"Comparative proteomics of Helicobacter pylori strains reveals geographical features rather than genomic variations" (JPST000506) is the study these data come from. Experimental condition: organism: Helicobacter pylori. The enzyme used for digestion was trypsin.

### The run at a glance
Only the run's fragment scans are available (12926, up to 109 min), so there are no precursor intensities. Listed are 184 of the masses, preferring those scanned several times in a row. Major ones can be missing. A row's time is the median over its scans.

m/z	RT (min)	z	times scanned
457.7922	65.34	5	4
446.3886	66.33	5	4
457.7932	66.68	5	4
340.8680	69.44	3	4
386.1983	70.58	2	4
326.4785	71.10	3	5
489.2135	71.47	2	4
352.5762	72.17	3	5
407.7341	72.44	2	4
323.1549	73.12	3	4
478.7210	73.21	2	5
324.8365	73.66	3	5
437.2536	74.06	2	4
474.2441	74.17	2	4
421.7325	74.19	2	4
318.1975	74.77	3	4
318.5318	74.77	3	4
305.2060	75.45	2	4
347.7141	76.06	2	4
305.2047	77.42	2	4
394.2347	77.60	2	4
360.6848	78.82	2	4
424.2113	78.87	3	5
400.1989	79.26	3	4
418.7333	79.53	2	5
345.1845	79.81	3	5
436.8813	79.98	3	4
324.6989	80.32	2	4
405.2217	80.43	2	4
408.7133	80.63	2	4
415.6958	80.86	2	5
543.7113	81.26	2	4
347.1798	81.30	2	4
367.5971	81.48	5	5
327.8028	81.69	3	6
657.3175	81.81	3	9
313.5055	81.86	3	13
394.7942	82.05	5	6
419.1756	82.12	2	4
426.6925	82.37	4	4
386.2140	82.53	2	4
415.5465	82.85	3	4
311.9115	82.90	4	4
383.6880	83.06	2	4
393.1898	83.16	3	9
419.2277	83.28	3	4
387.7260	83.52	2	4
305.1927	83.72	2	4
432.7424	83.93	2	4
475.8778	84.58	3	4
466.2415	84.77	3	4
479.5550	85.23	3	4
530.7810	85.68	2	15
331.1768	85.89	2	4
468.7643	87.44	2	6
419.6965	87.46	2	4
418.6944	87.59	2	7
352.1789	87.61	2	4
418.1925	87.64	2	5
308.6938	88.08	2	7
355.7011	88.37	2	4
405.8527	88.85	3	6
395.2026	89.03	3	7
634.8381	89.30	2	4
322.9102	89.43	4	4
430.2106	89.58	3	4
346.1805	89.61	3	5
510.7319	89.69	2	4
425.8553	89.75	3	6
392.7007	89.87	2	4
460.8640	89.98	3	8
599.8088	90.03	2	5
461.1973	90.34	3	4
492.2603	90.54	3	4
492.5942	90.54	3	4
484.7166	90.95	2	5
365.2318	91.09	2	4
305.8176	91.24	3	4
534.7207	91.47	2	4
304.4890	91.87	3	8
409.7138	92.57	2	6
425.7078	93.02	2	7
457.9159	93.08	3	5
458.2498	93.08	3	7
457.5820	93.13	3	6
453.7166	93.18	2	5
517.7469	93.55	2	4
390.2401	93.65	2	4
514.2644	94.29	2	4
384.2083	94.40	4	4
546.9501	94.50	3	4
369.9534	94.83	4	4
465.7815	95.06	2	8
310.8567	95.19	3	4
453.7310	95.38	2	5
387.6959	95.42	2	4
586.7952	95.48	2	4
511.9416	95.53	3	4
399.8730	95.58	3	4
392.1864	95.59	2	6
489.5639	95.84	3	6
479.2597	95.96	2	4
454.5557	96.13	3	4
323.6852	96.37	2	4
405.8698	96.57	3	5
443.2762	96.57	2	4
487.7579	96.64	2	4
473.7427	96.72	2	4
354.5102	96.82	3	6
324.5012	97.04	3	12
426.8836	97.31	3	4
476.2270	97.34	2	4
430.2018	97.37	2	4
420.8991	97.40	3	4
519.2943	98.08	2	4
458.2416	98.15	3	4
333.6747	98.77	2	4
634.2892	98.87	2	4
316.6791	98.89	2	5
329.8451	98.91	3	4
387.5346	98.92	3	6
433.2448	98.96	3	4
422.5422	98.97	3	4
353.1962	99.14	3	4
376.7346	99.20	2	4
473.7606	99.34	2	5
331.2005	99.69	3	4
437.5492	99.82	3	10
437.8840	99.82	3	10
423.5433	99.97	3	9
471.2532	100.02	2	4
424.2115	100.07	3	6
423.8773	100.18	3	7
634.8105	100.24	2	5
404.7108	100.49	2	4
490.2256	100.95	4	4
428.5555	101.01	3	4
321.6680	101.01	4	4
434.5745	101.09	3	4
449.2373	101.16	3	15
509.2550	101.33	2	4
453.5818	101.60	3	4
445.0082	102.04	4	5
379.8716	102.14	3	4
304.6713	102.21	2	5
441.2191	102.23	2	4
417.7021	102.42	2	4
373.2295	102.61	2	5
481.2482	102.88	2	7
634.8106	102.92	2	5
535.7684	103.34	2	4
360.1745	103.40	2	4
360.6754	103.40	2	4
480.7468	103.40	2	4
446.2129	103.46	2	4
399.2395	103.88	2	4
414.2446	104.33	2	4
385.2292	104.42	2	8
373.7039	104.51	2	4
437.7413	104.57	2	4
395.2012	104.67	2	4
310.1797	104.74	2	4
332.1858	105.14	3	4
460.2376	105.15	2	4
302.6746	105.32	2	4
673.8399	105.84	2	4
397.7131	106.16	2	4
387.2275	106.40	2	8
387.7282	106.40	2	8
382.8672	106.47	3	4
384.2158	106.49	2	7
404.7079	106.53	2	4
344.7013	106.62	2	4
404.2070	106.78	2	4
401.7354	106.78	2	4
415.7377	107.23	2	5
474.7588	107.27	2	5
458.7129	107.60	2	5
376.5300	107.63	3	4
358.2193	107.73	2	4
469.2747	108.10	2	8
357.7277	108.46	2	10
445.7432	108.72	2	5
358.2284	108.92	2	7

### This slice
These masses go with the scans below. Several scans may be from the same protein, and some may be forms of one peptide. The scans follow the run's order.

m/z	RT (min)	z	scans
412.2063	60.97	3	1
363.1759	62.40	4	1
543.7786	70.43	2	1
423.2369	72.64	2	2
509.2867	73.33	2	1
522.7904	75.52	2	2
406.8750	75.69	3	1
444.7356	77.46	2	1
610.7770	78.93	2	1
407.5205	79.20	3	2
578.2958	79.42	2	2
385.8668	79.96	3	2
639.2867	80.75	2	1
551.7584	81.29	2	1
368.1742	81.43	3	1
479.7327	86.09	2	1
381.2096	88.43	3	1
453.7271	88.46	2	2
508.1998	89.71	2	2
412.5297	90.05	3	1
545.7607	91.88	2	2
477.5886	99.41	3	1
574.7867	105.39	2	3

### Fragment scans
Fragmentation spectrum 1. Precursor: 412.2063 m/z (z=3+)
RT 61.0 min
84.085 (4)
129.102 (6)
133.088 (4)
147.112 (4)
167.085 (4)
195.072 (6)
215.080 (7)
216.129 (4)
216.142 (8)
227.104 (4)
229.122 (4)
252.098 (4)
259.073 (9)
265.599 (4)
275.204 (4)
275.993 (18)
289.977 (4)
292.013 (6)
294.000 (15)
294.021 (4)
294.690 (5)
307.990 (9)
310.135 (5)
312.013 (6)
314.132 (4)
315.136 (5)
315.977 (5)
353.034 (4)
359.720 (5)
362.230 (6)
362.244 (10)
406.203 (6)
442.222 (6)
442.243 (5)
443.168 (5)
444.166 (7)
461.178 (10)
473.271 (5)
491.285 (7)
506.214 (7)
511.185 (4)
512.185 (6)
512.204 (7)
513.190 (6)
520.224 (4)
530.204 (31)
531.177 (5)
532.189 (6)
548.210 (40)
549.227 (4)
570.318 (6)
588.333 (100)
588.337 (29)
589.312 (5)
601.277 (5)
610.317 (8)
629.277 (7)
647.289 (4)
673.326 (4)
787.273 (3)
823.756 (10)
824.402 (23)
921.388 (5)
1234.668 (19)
First choice: QM(ox)GQSVPESKK, confident
Annotated peaks: y5 (588.333), b5 (548.210), b5-H2O (530.204), y3 (362.244), b4 (461.178), b2-NH3 (259.073), y4 (491.285), b6-H2O (629.277), y5-H2O (570.318), y1-H2O (129.102), precursor-H2O(3+) (406.203), b5-NH3 (531.177), y4-H2O (473.271), b4-H2O (443.168), y1 (147.112), b6 (647.289), internal-PE (227.104), y2 (275.204), internal-PES (314.132)

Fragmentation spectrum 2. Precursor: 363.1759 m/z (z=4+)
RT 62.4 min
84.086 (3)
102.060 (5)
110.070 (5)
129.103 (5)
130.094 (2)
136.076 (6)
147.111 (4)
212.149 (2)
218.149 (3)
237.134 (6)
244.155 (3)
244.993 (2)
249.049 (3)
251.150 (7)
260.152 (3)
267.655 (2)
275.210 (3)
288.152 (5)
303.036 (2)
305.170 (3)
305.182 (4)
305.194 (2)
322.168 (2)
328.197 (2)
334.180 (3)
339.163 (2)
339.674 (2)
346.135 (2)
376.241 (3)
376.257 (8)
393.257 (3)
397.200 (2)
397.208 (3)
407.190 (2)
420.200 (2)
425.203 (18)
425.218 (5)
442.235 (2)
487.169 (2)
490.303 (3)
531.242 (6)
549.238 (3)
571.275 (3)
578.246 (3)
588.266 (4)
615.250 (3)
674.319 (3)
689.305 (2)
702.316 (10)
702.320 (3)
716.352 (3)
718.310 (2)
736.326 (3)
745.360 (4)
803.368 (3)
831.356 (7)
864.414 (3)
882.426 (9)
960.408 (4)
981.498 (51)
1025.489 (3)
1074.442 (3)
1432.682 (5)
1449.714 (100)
First choice: RMHYNEENTKK, confident
Annotated peaks: b3 (425.203), b5 (702.316), y3 (376.257), b6 (831.356), Y immonium (136.076), H immonium (110.070), b2 (288.152), y1-H2O (129.103), b4 (588.266), y1 (147.111), b7 (960.408), a2 (260.152), a3 (397.208), a5 (674.319), y8 (1025.489), a6 (803.368), y2 (275.210), y4 (490.303), b8 (1074.442), b3-H2O (407.190)

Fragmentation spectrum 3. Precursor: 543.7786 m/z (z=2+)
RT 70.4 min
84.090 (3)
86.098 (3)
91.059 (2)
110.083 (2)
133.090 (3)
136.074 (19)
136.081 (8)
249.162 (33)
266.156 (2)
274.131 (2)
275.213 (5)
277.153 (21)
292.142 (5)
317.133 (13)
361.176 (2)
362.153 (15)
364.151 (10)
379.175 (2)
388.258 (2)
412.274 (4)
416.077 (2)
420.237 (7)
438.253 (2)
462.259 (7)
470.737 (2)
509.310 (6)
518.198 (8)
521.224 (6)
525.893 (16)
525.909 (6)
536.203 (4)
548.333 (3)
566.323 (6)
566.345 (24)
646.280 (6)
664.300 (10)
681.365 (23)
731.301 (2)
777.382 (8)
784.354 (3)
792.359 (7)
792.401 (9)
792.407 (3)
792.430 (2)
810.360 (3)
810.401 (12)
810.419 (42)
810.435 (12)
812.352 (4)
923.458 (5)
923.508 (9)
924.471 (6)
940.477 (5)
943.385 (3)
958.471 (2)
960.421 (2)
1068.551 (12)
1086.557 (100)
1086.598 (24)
First choice: YLEDGPHKK, confident
Annotated peaks: y7 (810.419), a2 (249.162), y5 (566.345), y6 (681.365), b2 (277.153), Y immonium (136.074), y7-H2O (792.401), y8 (923.508), y8(2+) (462.259), internal-GPHK (420.237), y4 (509.310), b4 (521.224), b8 (940.477), internal-GPH (292.142), y2 (275.213), b7 (812.352), y3 (412.274), L/I immonium (86.098), b8(2+) (470.737)

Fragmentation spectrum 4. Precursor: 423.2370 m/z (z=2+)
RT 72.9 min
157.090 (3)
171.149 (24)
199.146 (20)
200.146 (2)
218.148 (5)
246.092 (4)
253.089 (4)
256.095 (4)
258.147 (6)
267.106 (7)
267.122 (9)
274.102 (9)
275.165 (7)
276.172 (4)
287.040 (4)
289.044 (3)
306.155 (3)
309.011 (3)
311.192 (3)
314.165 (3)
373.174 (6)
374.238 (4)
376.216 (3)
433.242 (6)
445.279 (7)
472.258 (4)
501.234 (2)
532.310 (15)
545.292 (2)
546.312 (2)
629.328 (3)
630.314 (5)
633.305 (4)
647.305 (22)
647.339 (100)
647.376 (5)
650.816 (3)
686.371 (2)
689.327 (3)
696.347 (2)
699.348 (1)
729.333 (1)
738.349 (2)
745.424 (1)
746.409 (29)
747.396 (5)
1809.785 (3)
First choice: VVDSAVQK, confident
Annotated peaks: y6 (647.339), y7 (746.409), a2 (171.149), b2 (199.146), y5 (532.310), y4 (445.279), internal-VDSA (373.174), y2-NH3 (258.147), y6-NH3 (630.314), y3 (374.238), y6-H2O (629.328)

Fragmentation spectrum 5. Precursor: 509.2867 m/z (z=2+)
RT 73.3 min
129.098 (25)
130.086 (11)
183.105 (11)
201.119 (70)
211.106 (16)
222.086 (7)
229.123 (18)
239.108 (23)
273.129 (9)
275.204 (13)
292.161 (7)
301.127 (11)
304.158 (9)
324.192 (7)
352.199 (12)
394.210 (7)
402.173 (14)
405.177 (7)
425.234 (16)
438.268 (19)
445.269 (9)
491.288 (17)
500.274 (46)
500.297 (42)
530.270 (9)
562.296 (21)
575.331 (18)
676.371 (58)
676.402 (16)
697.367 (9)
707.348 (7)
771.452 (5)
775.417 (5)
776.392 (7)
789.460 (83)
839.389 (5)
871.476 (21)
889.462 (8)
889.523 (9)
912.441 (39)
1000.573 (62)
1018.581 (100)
First choice: EVITHYKK, confident
Annotated peaks: y6 (789.460), y5 (676.371), b7 (871.476), b5-H2O (562.296), y3 (438.268), y4 (575.331), b2-H2O (211.106), b4-H2O (425.234), internal-THY (402.173), y2 (275.204), internal-ITH (352.199), y1-NH3 (130.086), internal-THYK (530.270), b3-H2O (324.192), y6-H2O (771.452)

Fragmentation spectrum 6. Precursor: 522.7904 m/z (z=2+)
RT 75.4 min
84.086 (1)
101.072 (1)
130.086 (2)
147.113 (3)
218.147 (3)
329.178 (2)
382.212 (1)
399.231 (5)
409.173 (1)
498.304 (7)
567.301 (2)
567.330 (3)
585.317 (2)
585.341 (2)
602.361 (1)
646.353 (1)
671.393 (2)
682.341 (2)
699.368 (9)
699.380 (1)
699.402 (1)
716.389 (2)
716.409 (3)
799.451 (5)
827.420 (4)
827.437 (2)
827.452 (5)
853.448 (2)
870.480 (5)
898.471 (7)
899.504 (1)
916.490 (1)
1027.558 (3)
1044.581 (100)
First choice: RLEVSNQAK, confident
Annotated peaks: precursor (1044.581), b8 (898.471), b4 (498.304), y8-H2O (870.480), b3 (399.231), b5-H2O (567.330), y1 (147.113), y2 (218.147), b5 (585.341), b6-NH3 (682.341), y1-NH3 (130.086), b7 (827.437), y3-NH3 (329.178), b6 (699.380), b3-NH3 (382.212), y6 (646.353), Q immonium (101.072)

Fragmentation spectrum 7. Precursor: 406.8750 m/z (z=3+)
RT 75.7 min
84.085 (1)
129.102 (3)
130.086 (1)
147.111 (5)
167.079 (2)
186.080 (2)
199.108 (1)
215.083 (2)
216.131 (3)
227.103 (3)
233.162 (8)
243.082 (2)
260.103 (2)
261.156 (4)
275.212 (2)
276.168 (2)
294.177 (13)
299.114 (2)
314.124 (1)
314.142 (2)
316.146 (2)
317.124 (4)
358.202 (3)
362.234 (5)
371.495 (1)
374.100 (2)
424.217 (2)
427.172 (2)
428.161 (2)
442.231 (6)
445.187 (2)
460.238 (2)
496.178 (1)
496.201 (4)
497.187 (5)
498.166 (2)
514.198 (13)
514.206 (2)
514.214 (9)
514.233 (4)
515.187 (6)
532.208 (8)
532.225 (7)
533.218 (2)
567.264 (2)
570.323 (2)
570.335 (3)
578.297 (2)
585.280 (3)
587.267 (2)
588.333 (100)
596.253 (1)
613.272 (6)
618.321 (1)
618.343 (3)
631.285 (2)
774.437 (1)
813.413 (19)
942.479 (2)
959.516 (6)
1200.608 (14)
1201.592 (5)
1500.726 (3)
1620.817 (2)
Compared with scan 1, this peptide measures about 15.99 Da lighter. The peaks in common include that scan's y1, y2, y3 and y5. Shifted by that mass: that scan's b4 to 445.187, b5 to 532.225, b6 to 631.285.
First choice: QMGQSVPESKK, confident
Annotated peaks: y5 (588.333), b5 (532.225), y9 (959.516), b6-H2O (613.272), internal-PESK (442.231), b5-NH3 (515.187), y1 (147.111), y3 (362.234), b3 (317.124), y1-H2O (129.102), internal-PE (227.103), b2-NH3 (243.082), b6 (631.285), y9-NH3 (942.479), b4-H2O (427.172), b4 (445.187), b3-H2O (299.114), b5-H2O (514.206), y5-H2O (570.323), b4-NH3 (428.161), b2 (260.103), y2 (275.212), internal-PE-CO (199.108), y7 (774.437), y1-NH3 (130.086)

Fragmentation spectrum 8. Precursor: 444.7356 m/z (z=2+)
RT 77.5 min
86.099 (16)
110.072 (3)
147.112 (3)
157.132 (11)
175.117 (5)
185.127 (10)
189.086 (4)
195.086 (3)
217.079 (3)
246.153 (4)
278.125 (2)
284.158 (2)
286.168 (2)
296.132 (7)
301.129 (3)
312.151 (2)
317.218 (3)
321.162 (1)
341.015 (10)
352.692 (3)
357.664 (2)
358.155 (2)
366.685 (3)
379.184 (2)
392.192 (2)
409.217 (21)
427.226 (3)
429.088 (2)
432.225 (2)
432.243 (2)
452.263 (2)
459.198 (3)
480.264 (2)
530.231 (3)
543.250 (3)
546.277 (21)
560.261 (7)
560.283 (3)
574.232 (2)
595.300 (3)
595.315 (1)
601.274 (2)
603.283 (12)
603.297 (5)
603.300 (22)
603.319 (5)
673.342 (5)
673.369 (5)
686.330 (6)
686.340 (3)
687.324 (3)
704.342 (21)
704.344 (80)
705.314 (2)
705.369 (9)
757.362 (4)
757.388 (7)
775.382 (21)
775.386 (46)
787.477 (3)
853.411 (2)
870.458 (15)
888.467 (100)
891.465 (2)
First choice: IATGHYAR, confident
Annotated peaks: precursor (888.467), y6 (704.344), y7 (775.386), y5 (603.300), y4 (546.277), y3 (409.217), L/I immonium (86.099), a2 (157.132), b2 (185.127), internal-TGH (296.132), y1 (175.117), y7-H2O (757.362), y2 (246.153), H immonium (110.072), y6-H2O (686.340), y6-NH3 (687.324), internal-TGHY (459.198), internal-HY (301.129), internal-GH (195.086), internal-TGH-H2O (278.125), y3-NH3 (392.192), y7-H2O(2+) (379.184), a5 (452.263), b5 (480.264)

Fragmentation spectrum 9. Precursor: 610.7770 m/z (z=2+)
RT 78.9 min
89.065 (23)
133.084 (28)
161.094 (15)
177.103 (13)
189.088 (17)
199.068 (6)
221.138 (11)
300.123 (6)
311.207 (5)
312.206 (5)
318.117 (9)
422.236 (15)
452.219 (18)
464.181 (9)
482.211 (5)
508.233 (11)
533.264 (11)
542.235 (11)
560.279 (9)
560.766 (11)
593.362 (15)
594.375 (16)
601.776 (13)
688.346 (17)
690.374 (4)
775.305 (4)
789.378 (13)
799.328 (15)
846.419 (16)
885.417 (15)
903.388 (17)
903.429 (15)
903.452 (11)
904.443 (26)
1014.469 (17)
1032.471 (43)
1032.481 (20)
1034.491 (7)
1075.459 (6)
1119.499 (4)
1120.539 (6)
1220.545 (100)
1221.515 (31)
First choice: TSEGGTHEAGFK, confident
Annotated peaks: precursor (1220.545), y10 (1032.471), y9(2+) (452.219), b2 (189.088), y6 (688.346), y10-H2O (1014.469), y8 (846.419), y9 (903.429), b8 (799.328), a2 (161.094), y4 (422.236), y9-H2O (885.417), precursor-H2O(2+) (601.776), y7 (789.378), y10-NH3(2+) (508.233), y5-H2O (533.264), b3-H2O (300.123), y11 (1119.499)

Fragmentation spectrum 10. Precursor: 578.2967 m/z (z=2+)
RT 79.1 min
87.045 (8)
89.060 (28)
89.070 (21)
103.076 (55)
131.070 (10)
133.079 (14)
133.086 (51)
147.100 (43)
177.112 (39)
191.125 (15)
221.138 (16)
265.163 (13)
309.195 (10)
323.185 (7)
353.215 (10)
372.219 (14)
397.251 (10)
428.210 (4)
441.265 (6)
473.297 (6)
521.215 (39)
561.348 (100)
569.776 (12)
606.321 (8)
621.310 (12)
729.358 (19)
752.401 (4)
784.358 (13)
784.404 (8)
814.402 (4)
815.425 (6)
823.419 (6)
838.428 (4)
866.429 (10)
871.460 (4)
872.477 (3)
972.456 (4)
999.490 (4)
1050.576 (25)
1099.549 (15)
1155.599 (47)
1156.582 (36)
First choice: GVQGHAAYPQK, fairly confident
Annotated peaks: y3 (372.219), b8 (784.358), precursor-NH3(2+) (569.776), b7 (621.310), y5 (606.321), y7 (814.402), y9 (999.490)

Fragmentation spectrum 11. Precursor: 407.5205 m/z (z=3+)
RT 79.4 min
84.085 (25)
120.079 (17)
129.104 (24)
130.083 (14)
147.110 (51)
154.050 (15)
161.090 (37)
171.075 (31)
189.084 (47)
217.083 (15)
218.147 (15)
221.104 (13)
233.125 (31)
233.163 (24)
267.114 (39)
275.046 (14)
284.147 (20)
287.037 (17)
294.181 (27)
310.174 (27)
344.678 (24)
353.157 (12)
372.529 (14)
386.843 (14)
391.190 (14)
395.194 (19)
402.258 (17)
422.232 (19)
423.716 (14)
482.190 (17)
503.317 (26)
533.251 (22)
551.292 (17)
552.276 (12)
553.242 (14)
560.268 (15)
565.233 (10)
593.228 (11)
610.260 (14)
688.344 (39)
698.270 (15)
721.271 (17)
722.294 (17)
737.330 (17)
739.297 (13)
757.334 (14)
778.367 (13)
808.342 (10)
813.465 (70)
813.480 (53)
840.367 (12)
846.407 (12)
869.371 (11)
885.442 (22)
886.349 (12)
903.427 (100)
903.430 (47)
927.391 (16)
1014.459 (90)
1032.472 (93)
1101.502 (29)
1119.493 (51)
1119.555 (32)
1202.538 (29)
The same neutral mass as scan 9, in a different charge state and at about the same time. Recurring here: scan 9's b2, y4, y6, y8, y9, y10 and y11.
First choice: TSEGGTHEAGFK, confident
Annotated peaks: y10 (1032.472), y10-H2O (1014.459), y11 (1119.493), y1 (147.110), y9 (903.430), b2 (189.084), y6 (688.344), a2 (161.090), b2-H2O (171.075), y11-H2O (1101.502), y2 (294.181), y6(2+) (344.678), y4 (422.232), y7(2+) (395.194), F immonium (120.079), y5 (551.292), b10 (927.391), internal-SE (217.083), y8(2+) (423.716), internal-GGTH (353.157), y8 (846.407)

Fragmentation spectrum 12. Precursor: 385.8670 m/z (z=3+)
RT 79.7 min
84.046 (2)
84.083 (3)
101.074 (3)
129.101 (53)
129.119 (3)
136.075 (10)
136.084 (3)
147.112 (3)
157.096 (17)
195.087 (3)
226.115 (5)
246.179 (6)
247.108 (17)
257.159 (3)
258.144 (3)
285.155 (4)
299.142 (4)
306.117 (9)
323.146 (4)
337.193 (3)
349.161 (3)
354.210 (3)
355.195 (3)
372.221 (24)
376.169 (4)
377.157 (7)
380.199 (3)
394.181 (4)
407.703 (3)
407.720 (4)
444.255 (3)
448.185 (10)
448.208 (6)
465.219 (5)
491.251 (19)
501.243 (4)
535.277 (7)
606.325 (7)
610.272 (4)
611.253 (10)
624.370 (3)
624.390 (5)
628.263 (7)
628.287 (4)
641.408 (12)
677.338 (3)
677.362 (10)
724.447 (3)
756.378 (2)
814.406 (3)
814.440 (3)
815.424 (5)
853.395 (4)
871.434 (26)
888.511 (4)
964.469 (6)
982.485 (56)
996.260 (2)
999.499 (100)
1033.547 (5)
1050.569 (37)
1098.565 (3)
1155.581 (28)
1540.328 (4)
Same neutral mass as scan 10, in a different charge state. The peaks in common include scan 10's y3, y5, y7 and y9.
First choice: GVQGHAAYPQK, confident
Annotated peaks: y9 (999.499), y9-NH3 (982.485), a2 (129.101), precursor (1155.581), y8 (871.434), y3 (372.221), b2 (157.096), y6 (677.362), Y immonium (136.075), y5 (606.325), y7(2+) (407.720), b3 (285.155), internal-QGHA (394.181), internal-QGH (323.146), a3 (257.159), internal-GH (195.087), y3-NH3 (355.195), y10 (1098.565), precursor-NH3(3+) (380.199), y1 (147.112), y3-H2O (354.210), y2-NH3 (258.144), y7 (814.406)

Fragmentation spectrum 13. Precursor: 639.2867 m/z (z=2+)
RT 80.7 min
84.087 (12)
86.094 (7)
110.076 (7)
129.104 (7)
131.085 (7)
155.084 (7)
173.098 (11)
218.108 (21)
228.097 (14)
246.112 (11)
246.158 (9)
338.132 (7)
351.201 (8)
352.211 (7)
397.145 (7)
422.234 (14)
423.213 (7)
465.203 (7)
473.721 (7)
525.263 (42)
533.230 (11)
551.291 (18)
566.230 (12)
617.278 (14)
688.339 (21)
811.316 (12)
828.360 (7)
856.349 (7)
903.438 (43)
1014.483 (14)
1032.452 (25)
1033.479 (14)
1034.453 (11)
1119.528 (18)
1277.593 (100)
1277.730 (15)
Compared with scan 11, this peptide measures about 57.02 Da heavier. Recurring here: scan 11's y4, y5, y6 and y9. Shifted by that mass: that scan's y2 to 351.201 (y3 here).
First choice: (cam)-TSEGGTHEAGFK, fairly confident
Annotated peaks: y9 (903.438), y6 (688.339), y5 (551.291), y11 (1119.528), y10-H2O (1014.483), b2-H2O (228.097), y4 (422.234), b11(2+) (566.230), b2 (246.112), y3 (351.201), y1-H2O (129.104), b8 (856.349)

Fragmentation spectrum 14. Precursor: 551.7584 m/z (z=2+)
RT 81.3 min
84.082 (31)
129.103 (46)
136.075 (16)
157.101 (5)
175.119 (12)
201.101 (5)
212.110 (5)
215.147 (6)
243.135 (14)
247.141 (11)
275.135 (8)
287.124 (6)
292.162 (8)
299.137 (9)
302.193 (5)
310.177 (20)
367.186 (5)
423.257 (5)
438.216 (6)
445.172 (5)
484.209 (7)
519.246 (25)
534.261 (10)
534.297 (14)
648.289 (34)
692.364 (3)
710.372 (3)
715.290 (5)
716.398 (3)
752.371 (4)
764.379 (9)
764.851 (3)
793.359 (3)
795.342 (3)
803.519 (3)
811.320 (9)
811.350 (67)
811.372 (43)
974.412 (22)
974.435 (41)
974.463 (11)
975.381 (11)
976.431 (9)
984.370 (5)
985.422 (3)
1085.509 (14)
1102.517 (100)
First choice: KYYETNER, confident
Annotated peaks: y6 (811.350), y5 (648.289), y4 (519.246), y7 (974.412), Y immonium (136.075), y1 (175.119), b2-NH3 (275.135), b2 (292.162)

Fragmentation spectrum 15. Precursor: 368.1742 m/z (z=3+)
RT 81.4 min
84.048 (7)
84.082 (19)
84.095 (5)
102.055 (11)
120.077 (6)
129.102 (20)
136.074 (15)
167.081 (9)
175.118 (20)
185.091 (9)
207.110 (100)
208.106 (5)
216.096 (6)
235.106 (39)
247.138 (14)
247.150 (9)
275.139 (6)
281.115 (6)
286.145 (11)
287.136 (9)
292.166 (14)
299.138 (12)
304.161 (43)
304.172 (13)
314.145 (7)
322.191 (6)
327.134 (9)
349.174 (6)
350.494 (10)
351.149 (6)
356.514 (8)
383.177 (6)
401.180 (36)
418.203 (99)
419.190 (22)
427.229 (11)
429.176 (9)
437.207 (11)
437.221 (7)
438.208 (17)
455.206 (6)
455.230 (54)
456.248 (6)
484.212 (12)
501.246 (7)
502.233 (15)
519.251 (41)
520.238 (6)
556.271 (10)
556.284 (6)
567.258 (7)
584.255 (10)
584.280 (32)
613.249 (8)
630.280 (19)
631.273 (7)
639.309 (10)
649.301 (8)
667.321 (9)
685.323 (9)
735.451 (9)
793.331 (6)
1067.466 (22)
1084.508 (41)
Same neutral mass as scan 14, in a different charge state and at about the same time. Shared peaks include that scan's b2, y1 and y4.
First choice: KYYETNER, confident
Annotated peaks: y3 (418.203), b3 (455.230), y2 (304.161), y4 (519.251), y3-NH3 (401.180), b4 (584.280), y1 (175.118), y5-H2O (630.280), K-NH3 immonium (84.082), b3-NH3 (438.208), Y immonium (136.074), y4-NH3 (502.233), b2 (292.166), internal-YY-CO (299.138), E immonium (102.055), a3 (427.229), internal-YY (327.134), b5 (685.323), y2-NH3 (287.136), b5-H2O (667.321), b3-H2O (437.221), y4-H2O (501.246), y5-NH3 (631.273), b2-NH3 (275.139)

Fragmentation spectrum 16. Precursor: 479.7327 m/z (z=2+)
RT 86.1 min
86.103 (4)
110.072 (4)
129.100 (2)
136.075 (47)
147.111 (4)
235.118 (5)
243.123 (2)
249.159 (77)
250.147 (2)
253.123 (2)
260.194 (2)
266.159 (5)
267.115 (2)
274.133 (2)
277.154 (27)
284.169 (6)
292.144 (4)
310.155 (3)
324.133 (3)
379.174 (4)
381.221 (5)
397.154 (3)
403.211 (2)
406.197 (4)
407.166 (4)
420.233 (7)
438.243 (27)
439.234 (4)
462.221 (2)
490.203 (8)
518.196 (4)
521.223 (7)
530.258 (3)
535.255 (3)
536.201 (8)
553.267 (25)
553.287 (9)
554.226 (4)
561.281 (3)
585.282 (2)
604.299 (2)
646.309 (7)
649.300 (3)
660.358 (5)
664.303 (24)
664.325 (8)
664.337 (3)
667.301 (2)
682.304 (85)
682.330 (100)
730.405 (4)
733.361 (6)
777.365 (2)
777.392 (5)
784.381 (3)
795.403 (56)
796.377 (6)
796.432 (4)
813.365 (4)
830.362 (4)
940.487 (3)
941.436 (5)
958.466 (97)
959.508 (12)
Against scan 3, this peptide measures about 128.09 Da lighter. The peaks in common include that scan's b2 and b4. Shifted by that mass: that scan's y4 to 381.221 (y3 here), y5 to 438.243 (y4 here), y6 to 553.267 (y5 here), y8 to 795.403 (y7 here).
First choice: YLEDGPHK, confident
Annotated peaks: y6 (682.304), a2 (249.159), y7 (795.403), Y immonium (136.075), y4 (438.243), b2 (277.154), y5 (553.267), y6-H2O (664.303), b4 (521.223), y4-H2O (420.233), y2 (284.169), internal-PH (235.118), y2-H2O (266.159), y3 (381.221), y7-H2O (777.392), y1 (147.111), H immonium (110.072), b3 (406.197), internal-DGPH (407.166), y5-H2O (535.255), y1-H2O (129.100)

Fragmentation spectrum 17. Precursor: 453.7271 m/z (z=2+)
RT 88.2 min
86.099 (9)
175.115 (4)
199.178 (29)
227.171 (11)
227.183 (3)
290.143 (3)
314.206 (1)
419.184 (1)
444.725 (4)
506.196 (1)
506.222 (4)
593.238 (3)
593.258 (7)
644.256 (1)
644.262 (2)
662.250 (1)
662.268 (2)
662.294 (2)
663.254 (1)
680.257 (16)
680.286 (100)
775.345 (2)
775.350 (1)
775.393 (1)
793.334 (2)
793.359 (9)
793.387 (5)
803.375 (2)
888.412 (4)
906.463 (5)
First choice: LLSSSEDR, confident
Annotated peaks: y6 (680.286), a2 (199.178), b2 (227.171), y7 (793.359), L/I immonium (86.099), y5 (593.258), y4 (506.222), precursor-H2O(2+) (444.725), y1 (175.115), y2 (290.143), y6-H2O (662.268), b3 (314.206), y6-NH3 (663.254), y7-H2O (775.350), y3 (419.184)

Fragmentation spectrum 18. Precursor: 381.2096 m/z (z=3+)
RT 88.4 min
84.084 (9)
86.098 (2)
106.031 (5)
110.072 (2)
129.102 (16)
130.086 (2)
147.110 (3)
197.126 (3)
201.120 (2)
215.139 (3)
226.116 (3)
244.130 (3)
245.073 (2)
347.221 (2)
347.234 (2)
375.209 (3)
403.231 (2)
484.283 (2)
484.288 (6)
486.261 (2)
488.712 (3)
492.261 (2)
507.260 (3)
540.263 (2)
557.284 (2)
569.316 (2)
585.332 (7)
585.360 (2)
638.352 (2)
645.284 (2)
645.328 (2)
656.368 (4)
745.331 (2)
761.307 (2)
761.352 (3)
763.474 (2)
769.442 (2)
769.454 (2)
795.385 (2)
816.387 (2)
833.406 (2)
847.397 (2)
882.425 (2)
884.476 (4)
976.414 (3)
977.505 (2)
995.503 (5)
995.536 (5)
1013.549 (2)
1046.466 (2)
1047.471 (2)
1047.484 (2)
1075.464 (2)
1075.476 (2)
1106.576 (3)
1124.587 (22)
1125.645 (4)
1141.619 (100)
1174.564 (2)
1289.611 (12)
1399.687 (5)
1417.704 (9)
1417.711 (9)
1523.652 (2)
First choice: KEDLATHSLK, confident
Annotated peaks: precursor (1141.619), y1-H2O (129.102), y5 (585.332), y4 (484.288), b9 (995.503), y6 (656.368), y8 (884.476), precursor-H2O(3+) (375.209), y9(2+) (507.260), y1 (147.110), y3 (347.234), H immonium (110.072), b5-NH3 (540.263), y7 (769.454), L/I immonium (86.098), b8 (882.425), b9-H2O (977.505), b4 (486.261), y1-NH3 (130.086), b5 (557.284), b7 (795.385), y6-H2O (638.352)

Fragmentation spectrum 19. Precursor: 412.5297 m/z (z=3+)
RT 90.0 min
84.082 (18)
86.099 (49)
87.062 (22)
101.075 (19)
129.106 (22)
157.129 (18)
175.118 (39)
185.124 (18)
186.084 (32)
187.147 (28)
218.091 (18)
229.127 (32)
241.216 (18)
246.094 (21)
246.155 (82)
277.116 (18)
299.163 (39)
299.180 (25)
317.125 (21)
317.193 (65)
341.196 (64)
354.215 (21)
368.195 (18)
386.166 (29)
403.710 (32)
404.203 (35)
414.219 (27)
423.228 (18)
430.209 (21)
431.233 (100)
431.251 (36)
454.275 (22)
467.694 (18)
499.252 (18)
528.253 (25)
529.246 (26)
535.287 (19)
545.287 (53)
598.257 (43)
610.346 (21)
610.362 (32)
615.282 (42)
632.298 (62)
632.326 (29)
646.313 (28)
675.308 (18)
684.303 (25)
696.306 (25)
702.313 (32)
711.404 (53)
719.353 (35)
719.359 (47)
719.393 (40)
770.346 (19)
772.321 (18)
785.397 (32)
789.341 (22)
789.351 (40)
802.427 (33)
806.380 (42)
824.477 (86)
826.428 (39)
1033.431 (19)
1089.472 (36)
First choice: LANMSSSNNAAR, confident
Annotated peaks: y4 (431.233), y2 (246.155), y3 (317.193), y5 (545.287), L/I immonium (86.099), y6-NH3 (615.282), y8 (806.380), y8-NH3 (789.351), y1 (175.118), y7 (719.353), y2-NH3 (229.127), y7-NH3 (702.313), y3-H2O (299.180), y5-NH3 (528.253), internal-ANM (317.125), b4 (430.209), y10-H2O (1033.431)

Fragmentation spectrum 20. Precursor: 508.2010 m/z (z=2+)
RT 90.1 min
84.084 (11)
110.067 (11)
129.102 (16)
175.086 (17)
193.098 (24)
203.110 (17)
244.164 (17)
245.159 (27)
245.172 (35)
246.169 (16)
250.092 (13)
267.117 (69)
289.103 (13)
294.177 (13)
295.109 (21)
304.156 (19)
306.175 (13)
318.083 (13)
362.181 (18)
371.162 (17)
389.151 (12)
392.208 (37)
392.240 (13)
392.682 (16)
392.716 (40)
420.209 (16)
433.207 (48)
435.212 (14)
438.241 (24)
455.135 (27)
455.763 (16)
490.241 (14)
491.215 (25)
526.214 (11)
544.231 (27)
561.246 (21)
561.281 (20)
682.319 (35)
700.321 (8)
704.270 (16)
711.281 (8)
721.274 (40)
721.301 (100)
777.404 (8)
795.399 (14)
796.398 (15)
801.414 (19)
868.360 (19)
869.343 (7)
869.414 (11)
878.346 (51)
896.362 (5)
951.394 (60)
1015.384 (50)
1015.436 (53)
First choice: M(ox)FC(cam)QEER, confident
Annotated peaks: y5 (721.301), a2 (267.117), y3 (433.207), b3 (455.135), y4-NH3 (544.231), b2 (295.109), y2 (304.156), y6 (868.360), y5-NH3 (704.270)

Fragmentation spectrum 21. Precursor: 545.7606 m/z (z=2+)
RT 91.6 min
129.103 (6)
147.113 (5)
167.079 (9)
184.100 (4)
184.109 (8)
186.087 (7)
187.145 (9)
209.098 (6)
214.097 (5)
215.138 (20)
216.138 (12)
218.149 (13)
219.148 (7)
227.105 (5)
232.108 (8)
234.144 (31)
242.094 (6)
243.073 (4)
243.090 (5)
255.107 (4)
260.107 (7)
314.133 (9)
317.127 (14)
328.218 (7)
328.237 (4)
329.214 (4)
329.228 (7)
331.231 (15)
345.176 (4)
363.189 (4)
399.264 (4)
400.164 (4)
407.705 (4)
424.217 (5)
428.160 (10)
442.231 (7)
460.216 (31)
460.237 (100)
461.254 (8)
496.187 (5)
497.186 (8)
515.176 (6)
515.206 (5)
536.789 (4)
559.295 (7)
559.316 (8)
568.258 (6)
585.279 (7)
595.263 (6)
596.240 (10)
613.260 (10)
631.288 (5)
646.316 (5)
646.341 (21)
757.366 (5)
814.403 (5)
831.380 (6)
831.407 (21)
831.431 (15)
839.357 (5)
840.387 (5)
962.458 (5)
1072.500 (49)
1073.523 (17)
Against scan 7, the neutral mass is about 128.10 Da lighter. Recurring here: scan 7's b2, b3, b6 and y1. Moved by the same mass: scan 7's y3 to 234.144 (y2 here), y5 to 460.237 (y4 here), y7 to 646.341 (y6 here), y9 to 831.431 (y8 here).
First choice: QMGQSVPESK, confident
Annotated peaks: y4 (460.237), y2 (234.144), y6 (646.341), y8 (831.431), b3 (317.127), y2-H2O (216.138), b4-NH3 (428.160), internal-PES (314.133), y5 (559.316), a2 (232.108), y4-H2O (442.231), internal-GQ (186.087), b2 (260.107), y1-H2O (129.103), b2-H2O (242.094), y9 (962.458), y7-NH3 (757.366), b8-H2O (839.357), b6 (631.288), y8-NH3 (814.403), y1 (147.113), y3 (363.189), y8-NH3(2+) (407.705), y3-H2O (345.176)

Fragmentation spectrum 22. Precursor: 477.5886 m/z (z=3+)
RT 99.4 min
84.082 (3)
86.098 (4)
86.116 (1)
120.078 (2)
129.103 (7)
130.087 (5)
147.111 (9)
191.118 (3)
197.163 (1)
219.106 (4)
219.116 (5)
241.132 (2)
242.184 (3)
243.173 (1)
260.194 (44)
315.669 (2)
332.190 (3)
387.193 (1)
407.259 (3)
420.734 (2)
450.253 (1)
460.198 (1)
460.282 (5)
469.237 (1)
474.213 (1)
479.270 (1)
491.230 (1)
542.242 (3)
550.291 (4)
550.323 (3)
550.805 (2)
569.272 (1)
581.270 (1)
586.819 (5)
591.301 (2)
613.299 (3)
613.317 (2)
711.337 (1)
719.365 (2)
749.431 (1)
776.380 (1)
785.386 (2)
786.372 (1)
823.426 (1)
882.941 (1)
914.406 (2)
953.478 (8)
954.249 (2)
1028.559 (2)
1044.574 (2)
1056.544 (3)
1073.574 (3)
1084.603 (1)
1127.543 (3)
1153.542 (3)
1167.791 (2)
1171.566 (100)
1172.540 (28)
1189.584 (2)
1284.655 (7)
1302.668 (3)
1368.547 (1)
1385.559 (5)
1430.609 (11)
First choice: TRESRPISEDIK, confident
Annotated peaks: b10 (1171.566), y2 (260.194), y1 (147.111), y1-H2O (129.103), b11 (1284.655), y1-NH3 (130.087), L/I immonium (86.098), b9 (1056.544), b5-NH3 (613.299), y2-H2O (242.184), internal-PISED (542.242), b10-H2O (1153.542), b2-NH3 (241.132), b5(2+) (315.669), y5 (591.301), b7(2+) (420.734), y9 (1044.574), b3 (387.193), y8(2+) (479.270), y2-NH3 (243.173), b7-NH3 (823.426)

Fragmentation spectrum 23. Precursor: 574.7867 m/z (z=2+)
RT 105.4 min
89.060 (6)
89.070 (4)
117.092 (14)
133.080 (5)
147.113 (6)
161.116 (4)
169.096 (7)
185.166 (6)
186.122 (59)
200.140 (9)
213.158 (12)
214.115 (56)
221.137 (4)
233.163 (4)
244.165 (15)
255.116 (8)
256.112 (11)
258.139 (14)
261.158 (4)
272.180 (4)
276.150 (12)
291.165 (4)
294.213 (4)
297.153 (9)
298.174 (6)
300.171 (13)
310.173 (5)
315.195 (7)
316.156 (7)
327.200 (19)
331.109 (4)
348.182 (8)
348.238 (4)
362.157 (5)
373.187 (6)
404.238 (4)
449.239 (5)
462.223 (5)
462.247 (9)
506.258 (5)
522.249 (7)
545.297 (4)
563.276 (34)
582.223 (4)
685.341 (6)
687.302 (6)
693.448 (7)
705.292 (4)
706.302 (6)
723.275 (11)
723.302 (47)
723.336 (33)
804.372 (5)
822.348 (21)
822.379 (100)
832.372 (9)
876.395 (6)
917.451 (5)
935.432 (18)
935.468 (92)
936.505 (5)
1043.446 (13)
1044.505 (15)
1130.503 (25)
First choice: NVIVC(cam)GGTGSGK, confident
Annotated peaks: y9 (822.379), y10 (935.468), a2 (186.122), b2 (214.115), y8 (723.302), y7 (563.276), b3 (327.200), internal-VI (213.158), y4 (348.182), y1 (147.113), internal-VI-CO (185.166), internal-IVC(cam) (373.187), y8(2+) (362.157), b3-NH3 (310.173), y6 (506.258), y5 (449.239), y9-H2O (804.372), y10-H2O (917.451), y3 (291.165), y8-H2O (705.292)

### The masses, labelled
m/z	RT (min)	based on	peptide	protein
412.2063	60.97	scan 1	QM(ox)GQSVPESKK	htpG
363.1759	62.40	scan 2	RMHYNEENTKK	Metalloendopeptidase like protein (A0A377IRH3)
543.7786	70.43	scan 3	YLEDGPHKK	lon
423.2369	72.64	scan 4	VVDSAVQK	icd
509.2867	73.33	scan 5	EVITHYKK	serS
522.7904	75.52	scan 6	RLEVSNQAK	ribA
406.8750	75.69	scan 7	QMGQSVPESKK	htpG
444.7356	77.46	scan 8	IATGHYAR	mnmA
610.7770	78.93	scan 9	TSEGGTHEAGFK	gyrB
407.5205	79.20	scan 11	TSEGGTHEAGFK	gyrB
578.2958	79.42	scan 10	GVQGHAAYPQK	dapE
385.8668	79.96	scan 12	GVQGHAAYPQK	dapE
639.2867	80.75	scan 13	(cam)-TSEGGTHEAGFK	gyrB
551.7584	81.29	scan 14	KYYETNER	tyrS
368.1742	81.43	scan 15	KYYETNER	tyrS
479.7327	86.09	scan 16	YLEDGPHK	lon
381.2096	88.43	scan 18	KEDLATHSLK	mnmA
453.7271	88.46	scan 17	LLSSSEDR	ribBA
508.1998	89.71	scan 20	M(ox)FC(cam)QEER	ribBA
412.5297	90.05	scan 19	LANMSSSNNAAR	virB11
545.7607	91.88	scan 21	QMGQSVPESK	htpG
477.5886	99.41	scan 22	TRESRPISEDIK	a variant or close relative of gyrB
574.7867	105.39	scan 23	NVIVC(cam)GGTGSGK	virB11

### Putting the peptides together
- Scans 1, 7 and 21: 2 peptides of Chaperone protein HtpG (htpG, P56116). These scans cover residues 551-561 of its 621 residues.
- Scans 3 and 16: 2 peptides of Lon protease (lon, A0A6F8EKQ1). These scans cover residues 571-579 of its 834 residues.
- Scans 8 and 18: 2 peptides of tRNA-specific 2-thiouridylase MnmA (mnmA, Q9ZJQ0). These scans cover residues 113-120 and 264-273 of its 342 residues.
- Scans 9, 11, 13 and 22: 2 peptides of DNA gyrase subunit B (gyrB, P55992) or of its close relatives.
- Scans 17 and 20: 2 peptides of 3,4-dihydroxy-2-butanone 4-phosphate synthase (ribBA, A0AAD1G3M7). These scans cover residues 209-215 and 319-326 of its 344 residues.
- Scans 19 and 23: 2 peptides of Cag pathogenicity island protein virB11 (virB11, A0A2Z5W9D4). These scans cover residues 173-184 and 284-295 of its 330 residues.